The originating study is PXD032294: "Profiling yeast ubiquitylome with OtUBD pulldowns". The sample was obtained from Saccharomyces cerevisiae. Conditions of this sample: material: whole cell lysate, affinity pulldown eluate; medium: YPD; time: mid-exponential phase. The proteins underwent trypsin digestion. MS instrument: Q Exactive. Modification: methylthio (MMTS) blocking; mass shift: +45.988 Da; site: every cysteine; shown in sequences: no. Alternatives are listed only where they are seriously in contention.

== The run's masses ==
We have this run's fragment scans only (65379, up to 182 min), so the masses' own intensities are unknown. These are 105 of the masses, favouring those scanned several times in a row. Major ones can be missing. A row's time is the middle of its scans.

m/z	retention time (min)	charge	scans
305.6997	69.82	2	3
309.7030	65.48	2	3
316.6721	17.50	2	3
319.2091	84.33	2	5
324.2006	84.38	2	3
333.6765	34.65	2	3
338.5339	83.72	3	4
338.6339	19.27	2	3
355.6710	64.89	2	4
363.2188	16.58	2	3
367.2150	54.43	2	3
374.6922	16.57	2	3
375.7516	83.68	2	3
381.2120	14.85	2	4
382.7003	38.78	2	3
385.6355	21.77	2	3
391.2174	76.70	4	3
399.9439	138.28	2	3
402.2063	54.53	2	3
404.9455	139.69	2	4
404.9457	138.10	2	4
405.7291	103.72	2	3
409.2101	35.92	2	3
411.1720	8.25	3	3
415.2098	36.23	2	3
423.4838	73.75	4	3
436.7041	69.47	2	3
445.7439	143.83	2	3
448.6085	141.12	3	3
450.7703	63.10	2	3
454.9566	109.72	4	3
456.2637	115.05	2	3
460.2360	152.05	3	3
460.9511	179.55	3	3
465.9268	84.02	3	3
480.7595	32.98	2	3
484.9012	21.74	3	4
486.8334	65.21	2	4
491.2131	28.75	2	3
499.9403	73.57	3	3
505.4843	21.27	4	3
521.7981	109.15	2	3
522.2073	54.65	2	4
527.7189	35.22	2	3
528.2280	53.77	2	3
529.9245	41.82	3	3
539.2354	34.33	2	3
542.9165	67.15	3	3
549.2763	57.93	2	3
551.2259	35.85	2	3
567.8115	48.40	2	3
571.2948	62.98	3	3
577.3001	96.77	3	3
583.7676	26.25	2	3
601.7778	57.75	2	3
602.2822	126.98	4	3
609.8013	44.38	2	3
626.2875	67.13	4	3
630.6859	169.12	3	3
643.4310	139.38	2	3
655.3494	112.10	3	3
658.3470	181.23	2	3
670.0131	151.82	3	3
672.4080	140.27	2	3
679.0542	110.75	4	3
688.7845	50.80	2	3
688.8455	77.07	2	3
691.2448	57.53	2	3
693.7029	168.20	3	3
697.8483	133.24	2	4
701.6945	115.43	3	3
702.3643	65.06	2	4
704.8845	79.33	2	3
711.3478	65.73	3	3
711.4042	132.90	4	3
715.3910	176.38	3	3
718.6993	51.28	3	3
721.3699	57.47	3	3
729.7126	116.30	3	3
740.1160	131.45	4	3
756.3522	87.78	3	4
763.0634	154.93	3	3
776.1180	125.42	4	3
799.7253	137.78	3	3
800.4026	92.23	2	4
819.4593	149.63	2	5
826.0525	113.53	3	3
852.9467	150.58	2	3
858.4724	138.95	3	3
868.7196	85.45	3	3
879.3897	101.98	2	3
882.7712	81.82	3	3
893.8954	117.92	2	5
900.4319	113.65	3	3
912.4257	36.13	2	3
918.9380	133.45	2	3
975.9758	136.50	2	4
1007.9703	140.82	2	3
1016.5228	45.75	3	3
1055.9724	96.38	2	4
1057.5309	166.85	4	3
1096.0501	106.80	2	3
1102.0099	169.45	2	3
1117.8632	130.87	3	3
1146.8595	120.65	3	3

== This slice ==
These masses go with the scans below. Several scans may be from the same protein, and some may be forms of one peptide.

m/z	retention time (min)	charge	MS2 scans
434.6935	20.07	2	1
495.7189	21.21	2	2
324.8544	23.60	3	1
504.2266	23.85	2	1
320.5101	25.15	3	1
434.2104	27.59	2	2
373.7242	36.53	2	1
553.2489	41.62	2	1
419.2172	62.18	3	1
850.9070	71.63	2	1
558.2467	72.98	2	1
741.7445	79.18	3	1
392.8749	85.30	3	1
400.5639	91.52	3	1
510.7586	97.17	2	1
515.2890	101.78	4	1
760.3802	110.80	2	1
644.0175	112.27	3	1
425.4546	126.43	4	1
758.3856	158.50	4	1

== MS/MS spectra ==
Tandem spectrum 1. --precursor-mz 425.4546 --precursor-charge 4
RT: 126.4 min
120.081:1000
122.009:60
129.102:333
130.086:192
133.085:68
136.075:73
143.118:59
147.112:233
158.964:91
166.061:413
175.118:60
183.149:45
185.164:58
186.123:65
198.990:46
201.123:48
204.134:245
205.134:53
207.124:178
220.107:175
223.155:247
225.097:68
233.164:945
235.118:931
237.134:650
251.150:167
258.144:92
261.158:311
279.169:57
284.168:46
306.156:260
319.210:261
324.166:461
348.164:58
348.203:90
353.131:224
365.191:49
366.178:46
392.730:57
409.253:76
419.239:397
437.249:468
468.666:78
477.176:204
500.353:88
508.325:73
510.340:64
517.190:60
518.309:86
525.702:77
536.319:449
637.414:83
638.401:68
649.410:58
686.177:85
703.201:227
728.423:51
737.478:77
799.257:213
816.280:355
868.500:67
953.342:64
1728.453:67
Fragment matches:
129.10	y_1-H2O
130.09	y_1-NH3
147.11	y_1
186.12	y_2-H2O
201.12	internal SL
204.13	y_2
207.12	internal PH-CO
223.16	internal HI-CO
225.10	internal HS
235.12	internal PH
237.13	b_2
251.15	internal HI
306.16	b_3-H2O
324.17	b_3
348.20	internal LPH
353.13	y_3
409.25	a_4
419.24	b_4-H2O
437.25	b_4
468.67	y_8-NH3++
477.18	y_8++
508.33	a_5
517.19	y_9-NH3++
518.31	b_5-H2O
525.70	y_9++
536.32	b_5
686.18	y_6-NH3
703.20	y_6
799.26	y_7-NH3
816.28	y_7
953.34	y_8
Best hit: VHSLVLPHICSNCGK, probability 99%
Source protein: Transcriptional regulator MET31 (MET31, Q03081)

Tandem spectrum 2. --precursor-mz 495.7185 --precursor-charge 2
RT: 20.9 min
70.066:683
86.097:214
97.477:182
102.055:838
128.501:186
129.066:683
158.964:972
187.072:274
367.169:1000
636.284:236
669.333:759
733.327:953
Fragment matches:
70.07	imm(P)
102.06	imm(E)
129.07	b_2
187.07	internal GE
367.17	y_6++
636.28	y_5
669.33	y_6-CH4SO
733.33	y_6
Best hit: AGEPENM(+15.99)AR, probability 90%
Source protein: Transcriptional regulator MET31 (MET31, Q03081)

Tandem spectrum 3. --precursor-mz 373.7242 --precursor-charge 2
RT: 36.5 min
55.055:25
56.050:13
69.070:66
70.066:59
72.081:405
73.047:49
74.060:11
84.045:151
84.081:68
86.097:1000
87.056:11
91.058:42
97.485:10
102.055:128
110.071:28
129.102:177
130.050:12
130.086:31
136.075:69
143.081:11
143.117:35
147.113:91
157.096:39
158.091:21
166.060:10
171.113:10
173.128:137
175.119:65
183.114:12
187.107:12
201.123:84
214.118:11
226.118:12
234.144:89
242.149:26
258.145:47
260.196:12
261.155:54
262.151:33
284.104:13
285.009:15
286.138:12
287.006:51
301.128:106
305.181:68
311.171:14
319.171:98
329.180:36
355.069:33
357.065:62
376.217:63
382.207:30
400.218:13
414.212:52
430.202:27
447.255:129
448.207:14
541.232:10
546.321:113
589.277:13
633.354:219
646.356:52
Fragment matches:
72.08	imm(V)
84.08	imm(K-NH3)
86.10	imm(L/I)
129.10	y_1-H2O
130.09	y_1-NH3
143.08	internal AA
143.12	internal VA-CO
147.11	y_1
171.11	internal VA
173.13	a_2
183.11	b_2-H2O
187.11	internal SV
201.12	b_2
214.12	internal AAA
234.14	y_2
242.15	internal VAA
258.15	internal SVA
305.18	y_3
329.18	internal SVAA
376.22	y_4
447.26	y_5
546.32	y_6
633.35	y_7
Best hit: ISVAAASK, probability 99%
Source protein: Proteasome subunit beta type-5 (PRE2, P30656)

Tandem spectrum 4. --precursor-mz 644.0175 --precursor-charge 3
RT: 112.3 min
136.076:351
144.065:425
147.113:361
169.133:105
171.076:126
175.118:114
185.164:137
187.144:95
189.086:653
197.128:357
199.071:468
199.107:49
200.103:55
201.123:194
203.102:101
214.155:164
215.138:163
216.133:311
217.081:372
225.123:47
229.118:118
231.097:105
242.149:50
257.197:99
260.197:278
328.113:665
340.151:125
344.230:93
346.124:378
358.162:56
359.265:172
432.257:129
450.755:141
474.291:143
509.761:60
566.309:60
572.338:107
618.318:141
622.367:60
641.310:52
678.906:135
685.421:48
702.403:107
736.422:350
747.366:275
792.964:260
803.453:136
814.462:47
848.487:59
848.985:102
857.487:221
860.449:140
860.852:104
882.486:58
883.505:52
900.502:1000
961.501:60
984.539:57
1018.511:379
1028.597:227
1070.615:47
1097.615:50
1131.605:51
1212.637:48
Fragment matches:
147.11	y_1
187.14	internal TL-CO
189.09	a_2
197.13	internal TL-H2O
199.07	b_2-H2O
199.11	internal PT
201.12	internal LS
203.10	internal TE-CO
215.14	internal TL
216.13	internal SK
217.08	b_2
229.12	internal ID
231.10	internal TE
257.20	internal KK
260.20	y_2
328.11	b_3-H2O
340.15	internal EID-H2O
344.23	internal SKK
346.12	b_3
358.16	internal EID
359.27	y_3
450.76	y_8++
474.29	y_4
622.37	y_11++
641.31	internal PTLDDV
678.91	y_12++
702.40	y_6
736.42	y_13++
792.96	y_14++
803.45	y_7
848.49	y_15-H2O++
848.99	y_15-H2O++ isotope
857.49	y_15++
882.49	y_8-H2O
900.50	y_8
1028.60	y_9
Best hit: DTEIDLSKKPTLDDVLK, probability 99%
Source protein: Very-long-chain enoyl-CoA reductase (TSC13, Q99190)

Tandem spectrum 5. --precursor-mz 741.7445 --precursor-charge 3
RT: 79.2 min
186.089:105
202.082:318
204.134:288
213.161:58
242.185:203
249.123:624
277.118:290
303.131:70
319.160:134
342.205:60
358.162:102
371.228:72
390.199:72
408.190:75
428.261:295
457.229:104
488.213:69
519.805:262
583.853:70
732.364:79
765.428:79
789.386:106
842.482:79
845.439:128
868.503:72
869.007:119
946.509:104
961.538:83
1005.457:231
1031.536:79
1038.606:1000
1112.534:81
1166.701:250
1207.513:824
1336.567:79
Fragment matches:
202.08	b_2
303.13	b_3
342.21	internal EIV
358.16	internal DEI
371.23	y_7++
428.26	y_4
457.23	internal DEIV
488.21	b_5
519.81	y_10++
583.85	y_11++
842.48	y_8
868.50	y_16++
869.01	y_16++ isotope
1038.61	y_10
1166.70	y_11
Best hit: SNTNADEIVIKPVTNAKPVGR, probability 90%
Source protein: Protein NBA1 (NBA1, Q08229)

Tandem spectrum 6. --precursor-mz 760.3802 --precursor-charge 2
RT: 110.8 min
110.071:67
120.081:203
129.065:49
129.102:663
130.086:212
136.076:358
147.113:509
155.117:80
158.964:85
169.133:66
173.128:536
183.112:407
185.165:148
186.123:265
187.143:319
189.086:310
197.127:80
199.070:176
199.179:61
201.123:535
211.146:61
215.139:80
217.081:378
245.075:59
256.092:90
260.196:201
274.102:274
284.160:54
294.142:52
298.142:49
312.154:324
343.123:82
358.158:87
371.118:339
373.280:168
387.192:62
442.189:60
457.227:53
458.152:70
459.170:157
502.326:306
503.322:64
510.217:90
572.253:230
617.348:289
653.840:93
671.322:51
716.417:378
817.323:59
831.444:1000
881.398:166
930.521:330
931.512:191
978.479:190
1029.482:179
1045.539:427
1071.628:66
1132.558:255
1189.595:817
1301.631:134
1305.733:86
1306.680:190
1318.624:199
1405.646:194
Fragment matches:
129.10	y_1-H2O
130.09	y_1-NH3
147.11	y_1
173.13	a_2
183.11	b_2-H2O
189.09	internal SE-CO
199.07	internal SE-H2O
201.12	b_2
217.08	internal SE
245.08	internal DE
256.09	internal SEG-H2O
260.20	y_2
274.10	internal SEG
312.15	b_3-H2O
358.16	internal DEL
373.28	y_3
387.19	b_4
457.23	internal VDEL
459.17	internal DVDE
502.33	y_4
617.35	y_5
716.42	y_6
831.44	y_7
930.52	y_8
1045.54	y_9
1132.56	y_10
1189.60	y_11
1318.62	y_12
Best hit: LSEGSDVDVDELIK picked at isotope +1, probability 99%
Source protein: Transcriptional regulator MET31 (MET31, Q03081)

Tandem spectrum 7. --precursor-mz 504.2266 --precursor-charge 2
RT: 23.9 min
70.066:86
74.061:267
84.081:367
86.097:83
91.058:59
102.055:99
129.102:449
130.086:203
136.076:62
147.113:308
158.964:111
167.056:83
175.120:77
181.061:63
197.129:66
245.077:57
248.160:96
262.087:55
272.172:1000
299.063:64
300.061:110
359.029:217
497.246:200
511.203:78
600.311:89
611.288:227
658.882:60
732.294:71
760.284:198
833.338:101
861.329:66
Fragment matches:
70.07	imm(P)
74.06	imm(T)
84.08	imm(K-NH3)
129.10	y_1-H2O
130.09	y_1-NH3
147.11	y_1
248.16	y_2
497.25	b_4
511.20	y_4
611.29	b_5
732.29	a_6
760.28	b_6
833.34	a_7
861.33	b_7
Best hit: RPQDNCTK, probability 90%
Source protein: DnaJ homolog 1, mitochondrial (MDJ1, P35191)

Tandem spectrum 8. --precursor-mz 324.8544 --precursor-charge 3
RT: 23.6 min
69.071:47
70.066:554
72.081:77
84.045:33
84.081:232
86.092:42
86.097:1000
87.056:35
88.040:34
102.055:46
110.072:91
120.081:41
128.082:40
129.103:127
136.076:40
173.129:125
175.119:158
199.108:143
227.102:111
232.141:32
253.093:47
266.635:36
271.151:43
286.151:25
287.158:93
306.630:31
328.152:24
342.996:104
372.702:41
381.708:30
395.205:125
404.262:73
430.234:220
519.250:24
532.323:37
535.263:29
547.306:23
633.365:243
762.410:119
Fragment matches:
70.07	imm(P)
84.05	imm(E-H2O)
84.08	imm(K-NH3)
86.10	imm(L/I)
102.06	imm(E)
175.12	y_1
199.11	internal PE-CO
227.10	internal PE
287.16	y_7+++
328.15	internal PET
372.70	y_6-H2O++
381.71	y_6++
404.26	y_3
430.23	y_7++
532.32	y_4
633.37	y_5
762.41	y_6
Best hit: IPETQTKR, probability 99%
Source protein: Transcriptional regulator MET31 (MET31, Q03081)

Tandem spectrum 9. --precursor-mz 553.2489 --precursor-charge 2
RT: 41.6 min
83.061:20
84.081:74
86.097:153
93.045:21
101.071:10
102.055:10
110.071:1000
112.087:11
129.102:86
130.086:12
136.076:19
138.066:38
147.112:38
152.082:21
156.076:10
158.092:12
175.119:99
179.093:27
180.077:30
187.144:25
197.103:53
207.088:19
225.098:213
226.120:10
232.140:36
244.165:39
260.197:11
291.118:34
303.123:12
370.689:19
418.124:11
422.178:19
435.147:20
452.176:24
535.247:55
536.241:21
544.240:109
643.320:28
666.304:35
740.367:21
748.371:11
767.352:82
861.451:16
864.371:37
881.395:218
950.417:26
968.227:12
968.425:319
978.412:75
Fragment matches:
86.10	imm(L/I)
101.07	imm(Q)
110.07	imm(H)
112.09	imm(R-NH3)
158.09	y_1-NH3
175.12	y_1
197.10	a_2
207.09	b_2-H2O
225.10	b_2
422.18	b_4-H2O
435.15	y_3-NH3
452.18	y_3
536.24	b_5-NH3
544.24	p-H2O++
666.30	y_5
767.35	y_6
864.37	y_7-NH3
881.40	y_7
950.42	y_8-H2O
968.43	y_8
Best hit: HSNTLTCQR, probability 99%
Source protein: Transcriptional regulator MET31 (MET31, Q03081)

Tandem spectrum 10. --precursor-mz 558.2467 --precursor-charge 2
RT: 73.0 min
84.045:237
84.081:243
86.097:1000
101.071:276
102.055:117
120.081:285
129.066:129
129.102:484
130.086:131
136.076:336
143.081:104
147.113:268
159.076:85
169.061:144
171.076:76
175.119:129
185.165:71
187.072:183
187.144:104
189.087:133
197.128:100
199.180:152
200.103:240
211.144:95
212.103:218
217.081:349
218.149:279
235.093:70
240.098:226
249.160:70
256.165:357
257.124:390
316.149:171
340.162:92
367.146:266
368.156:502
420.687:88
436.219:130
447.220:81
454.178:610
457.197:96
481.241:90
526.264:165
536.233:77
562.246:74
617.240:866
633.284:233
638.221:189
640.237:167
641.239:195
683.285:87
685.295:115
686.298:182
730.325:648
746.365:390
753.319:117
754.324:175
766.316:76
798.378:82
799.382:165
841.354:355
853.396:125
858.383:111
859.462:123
Fragment matches:
84.05	imm(E-H2O)
84.08	imm(K-NH3)
86.10	imm(L/I)
101.07	imm(Q)
102.06	a_1
129.07	internal GA
129.10	y_1-H2O
130.09	y_1-NH3
136.08	imm(Y)
147.11	y_1
159.08	a_2
169.06	b_2-H2O
187.07	b_2
200.10	internal AQ
218.15	y_2
240.10	b_3-H2O
257.12	internal GAQ
367.15	y_3
368.16	b_4-H2O
420.69	y_7-H2O++
454.18	y_4
481.24	b_5-H2O
617.24	y_5
730.33	y_6
841.35	y_7-NH3
858.38	y_7
Best hit: EGAQLYSCAK, probability 99%
Source protein: Transcriptional regulator MET31 (MET31, Q03081)
Probably mixed in: AALILADNDAK [z=2] - b_2 143.08, b_3 256.17, y_4 447.22, y_5 562.25, y_6 633.28, y_7 746.37

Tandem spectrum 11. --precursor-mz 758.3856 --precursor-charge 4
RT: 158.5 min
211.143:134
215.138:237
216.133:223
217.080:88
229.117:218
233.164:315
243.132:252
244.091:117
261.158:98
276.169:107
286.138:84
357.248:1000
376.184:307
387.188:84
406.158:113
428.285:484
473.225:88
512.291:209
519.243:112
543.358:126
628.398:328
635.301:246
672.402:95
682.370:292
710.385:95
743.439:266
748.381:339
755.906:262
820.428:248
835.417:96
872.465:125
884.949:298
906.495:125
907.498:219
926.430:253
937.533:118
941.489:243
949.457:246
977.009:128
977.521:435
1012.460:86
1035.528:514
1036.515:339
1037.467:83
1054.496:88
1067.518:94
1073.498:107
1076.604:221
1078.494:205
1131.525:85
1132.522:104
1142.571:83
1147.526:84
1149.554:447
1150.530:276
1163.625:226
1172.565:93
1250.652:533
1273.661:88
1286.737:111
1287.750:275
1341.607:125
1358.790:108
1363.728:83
Fragment matches:
211.14	internal PL
215.14	internal EI-CO
216.13	internal SK
217.08	internal ES
233.16	internal FI-CO
243.13	internal EI
244.09	internal NE
261.16	internal FI
276.17	b_2
357.25	y_3
406.16	internal EEF
428.29	y_4
473.23	internal TEEI
519.24	internal LEEF
628.40	y_6
635.30	b_5
682.37	y_12++
748.38	b_6
755.91	y_13++
820.43	y_14++
835.42	b_7
872.47	y_8
884.95	y_15++
941.49	y_16++
949.46	b_8
977.01	y_17++
1035.53	y_9
1078.49	b_9
1131.53	b_10-H2O
1132.52	b_10-NH3
1163.63	y_10
1250.65	y_11
1363.73	y_12
Best hit: FKTEEISNEALEEFISKYDESIAPLK, probability 99%
Source protein: Protein SEY1 (SEY1, Q99287)

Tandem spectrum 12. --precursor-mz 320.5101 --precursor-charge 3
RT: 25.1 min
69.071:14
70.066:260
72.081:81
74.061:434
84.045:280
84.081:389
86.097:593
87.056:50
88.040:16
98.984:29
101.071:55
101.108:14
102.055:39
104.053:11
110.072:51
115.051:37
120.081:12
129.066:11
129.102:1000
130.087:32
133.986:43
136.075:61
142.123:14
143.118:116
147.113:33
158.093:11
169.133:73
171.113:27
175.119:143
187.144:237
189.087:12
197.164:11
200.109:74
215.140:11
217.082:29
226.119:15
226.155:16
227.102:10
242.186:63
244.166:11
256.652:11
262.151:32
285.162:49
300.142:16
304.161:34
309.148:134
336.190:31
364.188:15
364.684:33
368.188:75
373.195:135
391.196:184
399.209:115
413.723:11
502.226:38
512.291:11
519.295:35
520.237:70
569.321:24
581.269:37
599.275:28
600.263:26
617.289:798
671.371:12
Fragment matches:
70.07	imm(P)
74.06	a_1
84.05	imm(E-H2O)
84.08	imm(K-NH3)
86.10	imm(L/I)
101.11	imm(K)
102.06	imm(E)
158.09	y_1-NH3
175.12	y_1
187.14	a_2
189.09	internal ES-CO
215.14	b_2
217.08	internal ES
226.16	internal KP
227.10	internal PE
242.19	internal LK
300.14	y_5-H2O++
304.16	y_2
309.15	y_5++
364.19	y_6-H2O++
364.68	y_6-NH3++
373.20	y_6++
391.20	y_3
502.23	y_4-H2O
520.24	y_4
599.28	y_5-H2O
600.26	y_5-NH3
617.29	y_5
Best hit: TLKPESER, probability 99%
Source protein: Protein SCM4 (SCM4, P32564)

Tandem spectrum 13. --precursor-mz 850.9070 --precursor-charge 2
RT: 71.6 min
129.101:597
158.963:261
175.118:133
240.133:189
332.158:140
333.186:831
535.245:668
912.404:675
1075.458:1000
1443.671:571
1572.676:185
Fragment matches:
175.12	y_1
240.13	b_2-H2O
333.19	y_3
535.25	y_5
912.40	y_8
1075.46	y_9
1443.67	y_13
Best hit: KEGPTIYYVDSDGTR, probability 90%
Source protein: Proteasome subunit beta type-5 (PRE2, P30656)

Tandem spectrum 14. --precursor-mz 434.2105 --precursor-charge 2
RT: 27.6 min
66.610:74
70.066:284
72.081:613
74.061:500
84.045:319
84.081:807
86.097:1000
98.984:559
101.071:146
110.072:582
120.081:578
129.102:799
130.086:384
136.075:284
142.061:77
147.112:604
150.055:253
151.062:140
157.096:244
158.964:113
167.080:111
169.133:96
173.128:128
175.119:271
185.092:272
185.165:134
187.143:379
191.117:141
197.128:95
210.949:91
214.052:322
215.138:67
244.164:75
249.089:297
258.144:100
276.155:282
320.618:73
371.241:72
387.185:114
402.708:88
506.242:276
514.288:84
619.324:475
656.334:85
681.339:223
Fragment matches:
74.06	a_1
84.05	imm(E-H2O)
84.08	imm(K-NH3)
86.10	imm(L/I)
129.10	y_1-H2O
130.09	y_1-NH3
147.11	y_1
185.09	b_2-CH4SO
249.09	b_2
258.14	y_2-H2O
276.16	y_2
387.19	y_3-H2O
506.24	y_4
619.32	y_5
Best hit: TM(+15.99)ITEEK, probability 99%
Source protein: Protein NBA1 (NBA1, Q08229)

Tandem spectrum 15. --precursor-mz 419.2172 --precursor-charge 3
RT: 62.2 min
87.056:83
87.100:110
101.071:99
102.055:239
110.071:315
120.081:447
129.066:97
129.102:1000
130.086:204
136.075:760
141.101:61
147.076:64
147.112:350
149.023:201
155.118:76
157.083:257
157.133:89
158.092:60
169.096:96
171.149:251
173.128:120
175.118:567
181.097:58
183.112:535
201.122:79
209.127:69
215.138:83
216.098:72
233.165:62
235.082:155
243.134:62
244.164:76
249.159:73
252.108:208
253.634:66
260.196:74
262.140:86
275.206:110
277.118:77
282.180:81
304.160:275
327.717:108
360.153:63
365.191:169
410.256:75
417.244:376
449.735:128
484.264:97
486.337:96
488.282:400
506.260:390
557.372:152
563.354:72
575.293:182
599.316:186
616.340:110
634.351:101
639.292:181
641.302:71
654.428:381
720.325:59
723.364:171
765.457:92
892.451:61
Fragment matches:
87.06	a_1
102.06	imm(E)
120.08	imm(F)
129.10	y_1-H2O
130.09	y_1-NH3
136.08	imm(Y)
147.11	y_1
216.10	a_2
253.63	y_4++
262.14	y_2
360.15	internal PFD
449.74	y_7++
506.26	y_4
616.34	y_5-H2O
634.35	y_5
Best hit: NEIYTKPFDK picked at isotope +1, probability 98%
Source protein: Lanosterol synthase ERG7 (ERG7, P38604)

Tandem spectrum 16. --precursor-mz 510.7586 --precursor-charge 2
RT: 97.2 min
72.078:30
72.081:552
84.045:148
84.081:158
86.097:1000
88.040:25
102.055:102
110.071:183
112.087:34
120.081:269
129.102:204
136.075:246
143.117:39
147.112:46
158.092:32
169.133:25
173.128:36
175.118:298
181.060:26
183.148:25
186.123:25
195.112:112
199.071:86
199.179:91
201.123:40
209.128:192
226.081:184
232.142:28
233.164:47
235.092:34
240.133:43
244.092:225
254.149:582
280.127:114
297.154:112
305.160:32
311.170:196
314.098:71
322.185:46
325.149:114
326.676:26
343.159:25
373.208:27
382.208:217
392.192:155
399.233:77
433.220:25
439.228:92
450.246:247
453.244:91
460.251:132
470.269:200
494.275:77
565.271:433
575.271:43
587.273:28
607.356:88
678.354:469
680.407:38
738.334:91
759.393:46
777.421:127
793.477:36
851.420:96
Fragment matches:
72.08	imm(V)
84.05	imm(E-H2O)
86.10	imm(L/I)
88.04	imm(D)
102.06	a_1
112.09	imm(R-NH3)
120.08	imm(F)
158.09	y_1-NH3
175.12	y_1
226.08	b_2-H2O
244.09	b_2
305.16	y_2-NH3
322.19	y_2
325.15	b_3-H2O
343.16	b_3
433.22	y_3-NH3
450.25	y_3
565.27	y_4
678.35	y_5
777.42	y_6
Best hit: ENVLDQFR, probability 99%
Source protein: Protein SEY1 (SEY1, Q99287)

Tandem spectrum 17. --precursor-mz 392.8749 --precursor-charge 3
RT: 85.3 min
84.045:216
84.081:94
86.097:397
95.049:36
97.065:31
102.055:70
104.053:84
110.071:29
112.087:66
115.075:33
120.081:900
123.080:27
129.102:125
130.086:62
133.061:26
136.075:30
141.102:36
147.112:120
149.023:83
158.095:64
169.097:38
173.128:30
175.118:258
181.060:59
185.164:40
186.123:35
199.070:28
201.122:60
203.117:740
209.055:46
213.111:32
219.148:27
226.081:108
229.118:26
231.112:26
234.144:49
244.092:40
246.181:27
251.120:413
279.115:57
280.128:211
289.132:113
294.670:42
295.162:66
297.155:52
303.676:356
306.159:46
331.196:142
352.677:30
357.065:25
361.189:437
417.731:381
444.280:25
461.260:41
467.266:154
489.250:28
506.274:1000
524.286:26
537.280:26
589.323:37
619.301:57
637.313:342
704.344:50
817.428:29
Fragment matches:
84.05	imm(E-H2O)
86.10	imm(L/I)
102.06	a_1
112.09	imm(R-NH3)
120.08	imm(F)
175.12	y_1
201.12	internal LD-CO
226.08	b_2-H2O
229.12	internal LD
244.09	b_2
295.16	y_4-NH3++
303.68	y_4++
352.68	y_5-NH3++
361.19	y_5++
417.73	y_6++
461.26	y_3-NH3
467.27	y_7++
524.29	y_8++
589.32	y_4-NH3
704.34	y_5-NH3
817.43	y_6-NH3
Best hit: ENVLDQFRR, probability 99%
Source protein: Protein SEY1 (SEY1, Q99287)

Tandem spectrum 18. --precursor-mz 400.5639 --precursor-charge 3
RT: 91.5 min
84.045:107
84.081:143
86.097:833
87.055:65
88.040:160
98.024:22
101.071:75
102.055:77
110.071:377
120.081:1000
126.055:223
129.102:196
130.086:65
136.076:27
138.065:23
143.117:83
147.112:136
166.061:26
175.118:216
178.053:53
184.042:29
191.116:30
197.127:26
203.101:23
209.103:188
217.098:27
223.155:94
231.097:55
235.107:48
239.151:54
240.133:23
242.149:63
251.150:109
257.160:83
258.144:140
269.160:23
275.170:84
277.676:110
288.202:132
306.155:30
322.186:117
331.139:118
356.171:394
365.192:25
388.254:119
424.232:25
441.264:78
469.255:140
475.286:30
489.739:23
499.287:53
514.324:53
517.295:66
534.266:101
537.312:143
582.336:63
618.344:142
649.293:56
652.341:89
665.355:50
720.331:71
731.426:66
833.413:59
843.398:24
Fragment matches:
84.05	imm(E-H2O)
84.08	imm(K-NH3)
86.10	imm(L/I)
101.07	imm(Q)
102.06	imm(E)
110.07	imm(H)
120.08	imm(F)
129.10	y_1-H2O
130.09	y_1-NH3
147.11	y_1
191.12	a_2
203.10	internal TE-CO
209.10	internal AH
223.16	internal HI-CO
231.10	internal TE
242.15	internal LQ
251.15	internal HI
257.16	y_2-H2O
258.14	y_2-NH3
275.17	y_2
322.19	internal AHI
356.17	b_3
388.25	y_3
469.26	b_4
499.29	y_4-H2O
517.30	y_4
582.34	b_5
618.34	y_5
731.43	y_6
Best hit: FAHILTELQK, probability 99%
Source protein: Protein SEY1 (SEY1, Q99287)

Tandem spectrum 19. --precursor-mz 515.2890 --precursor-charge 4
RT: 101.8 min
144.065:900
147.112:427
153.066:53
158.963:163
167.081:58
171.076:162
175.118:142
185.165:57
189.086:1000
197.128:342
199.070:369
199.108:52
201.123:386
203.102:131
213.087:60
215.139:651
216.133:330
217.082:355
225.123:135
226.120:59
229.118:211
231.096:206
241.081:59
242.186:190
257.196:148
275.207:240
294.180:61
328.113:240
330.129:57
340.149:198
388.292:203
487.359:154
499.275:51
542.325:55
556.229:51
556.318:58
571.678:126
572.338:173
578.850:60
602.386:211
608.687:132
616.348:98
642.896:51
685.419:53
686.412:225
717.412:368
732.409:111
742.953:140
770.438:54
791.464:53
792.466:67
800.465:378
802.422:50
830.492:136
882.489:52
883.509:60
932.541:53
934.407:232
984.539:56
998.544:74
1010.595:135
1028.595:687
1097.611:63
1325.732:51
Compared with scan 4, this peptide measures about 128.10 Da heavier. Shared peaks include scan 4's b_2 and y_1. Moved by the same mass: scan 4's y_2 to 388.29 (y_3 here), y_3 to 487.36 (y_4 here), y_4 to 602.39 (y_5 here), y_6 to 830.49 (y_7 here), y_8 to 1028.60 (y_9 here).
Fragment matches:
147.11	y_1
189.09	a_2
197.13	internal TL-H2O
199.07	b_2-H2O
199.11	internal PT
201.12	internal LS
203.10	internal TE-CO
213.09	internal TE-H2O
215.14	internal TL
216.13	internal SK
217.08	b_2
229.12	internal ID
231.10	internal TE
242.19	internal LK
257.20	y_2-H2O
275.21	y_2
328.11	b_3-H2O
330.13	internal DDV
388.29	y_3
487.36	y_4
571.68	y_15+++
578.85	y_10++
602.39	y_5
642.90	y_11++
686.41	y_12++
717.41	y_6
742.95	y_13++
791.46	y_14-H2O++
800.47	y_14++
830.49	y_7
1028.60	y_9
Best hit: DTEIDLSKKPTLDDVLKK, probability 99%
Source protein: Very-long-chain enoyl-CoA reductase (TSC13, Q99190)

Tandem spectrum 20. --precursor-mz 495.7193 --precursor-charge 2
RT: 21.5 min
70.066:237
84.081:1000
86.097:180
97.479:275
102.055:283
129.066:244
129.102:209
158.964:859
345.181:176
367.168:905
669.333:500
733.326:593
The same precursor as scan 2. Recurring here: scan 2's b_2, y_6 and y_6++.
Fragment matches:
70.07	imm(P)
102.06	imm(E)
129.07	b_2
367.17	y_6++
669.33	y_6-CH4SO
733.33	y_6
Best hit: AGEPENM(+15.99)AR, probability 90%
Source protein: Transcriptional regulator MET31 (MET31, Q03081)

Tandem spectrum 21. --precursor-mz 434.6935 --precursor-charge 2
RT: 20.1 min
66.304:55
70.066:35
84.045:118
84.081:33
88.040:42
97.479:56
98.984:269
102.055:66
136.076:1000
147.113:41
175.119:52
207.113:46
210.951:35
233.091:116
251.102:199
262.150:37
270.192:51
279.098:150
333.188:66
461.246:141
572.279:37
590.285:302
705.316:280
Fragment matches:
84.05	imm(E-H2O)
88.04	imm(D)
102.06	imm(E)
136.08	imm(Y)
175.12	y_1
251.10	a_2
262.15	y_2
279.10	b_2
333.19	y_3
461.25	y_4
572.28	y_5-H2O
590.29	y_5
705.32	y_6
Best hit: YDEQASR, probability 99%
Source protein: Protein SEY1 (SEY1, Q99287)

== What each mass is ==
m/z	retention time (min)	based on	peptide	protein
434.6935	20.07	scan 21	YDEQASR	SEY1
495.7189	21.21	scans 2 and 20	AGEPENM(+15.99)AR	MET31
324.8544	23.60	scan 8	IPETQTKR	MET31
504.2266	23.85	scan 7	RPQDNCTK	MDJ1
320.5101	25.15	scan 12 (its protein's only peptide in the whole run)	TLKPESER	SCM4 (rests on one peptide)
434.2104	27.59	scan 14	TM(+15.99)ITEEK	NBA1
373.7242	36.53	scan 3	ISVAAASK	PRE2
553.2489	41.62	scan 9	HSNTLTCQR	MET31
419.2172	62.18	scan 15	NEIYTKPFDK picked at isotope +1	ERG7
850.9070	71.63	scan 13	KEGPTIYYVDSDGTR	PRE2
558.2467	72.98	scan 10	EGAQLYSCAK	MET31
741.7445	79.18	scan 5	SNTNADEIVIKPVTNAKPVGR	NBA1
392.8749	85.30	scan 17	ENVLDQFRR	SEY1
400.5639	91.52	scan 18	FAHILTELQK	SEY1
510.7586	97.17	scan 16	ENVLDQFR	SEY1
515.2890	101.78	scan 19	DTEIDLSKKPTLDDVLKK	TSC13
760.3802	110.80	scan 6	LSEGSDVDVDELIK picked at isotope +1	MET31
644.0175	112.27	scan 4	DTEIDLSKKPTLDDVLK	TSC13
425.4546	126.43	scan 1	VHSLVLPHICSNCGK	MET31
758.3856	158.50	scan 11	FKTEEISNEALEEFISKYDESIAPLK	SEY1

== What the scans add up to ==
- Scans 1, 2, 6, 8, 9, 10 and 20: 6 peptides of Transcriptional regulator MET31 (MET31, Q03081). These scans cover residues 61-69, 74-81, 90-99, 116-130, 141-149 and 154-167 of its 177 residues.
- Scans 3 and 13: 2 peptides of Proteasome subunit beta type-5 (PRE2, P30656). These scans cover residues 149-156 and 182-196 of its 287 residues.
- Scans 4 and 19: 2 peptides of Very-long-chain enoyl-CoA reductase (TSC13, Q99190). These scans cover residues 14-31 of its 310 residues.
- Scans 5 and 14: 2 peptides of Protein NBA1 (NBA1, Q08229). These scans cover residues 44-50 and 154-174 of its 501 residues.
- Scans 11, 16, 17, 18 and 21: 5 peptides of Protein SEY1 (SEY1, Q99287). These scans cover residues 301-326, 347-353 and 644-662 of its 776 residues.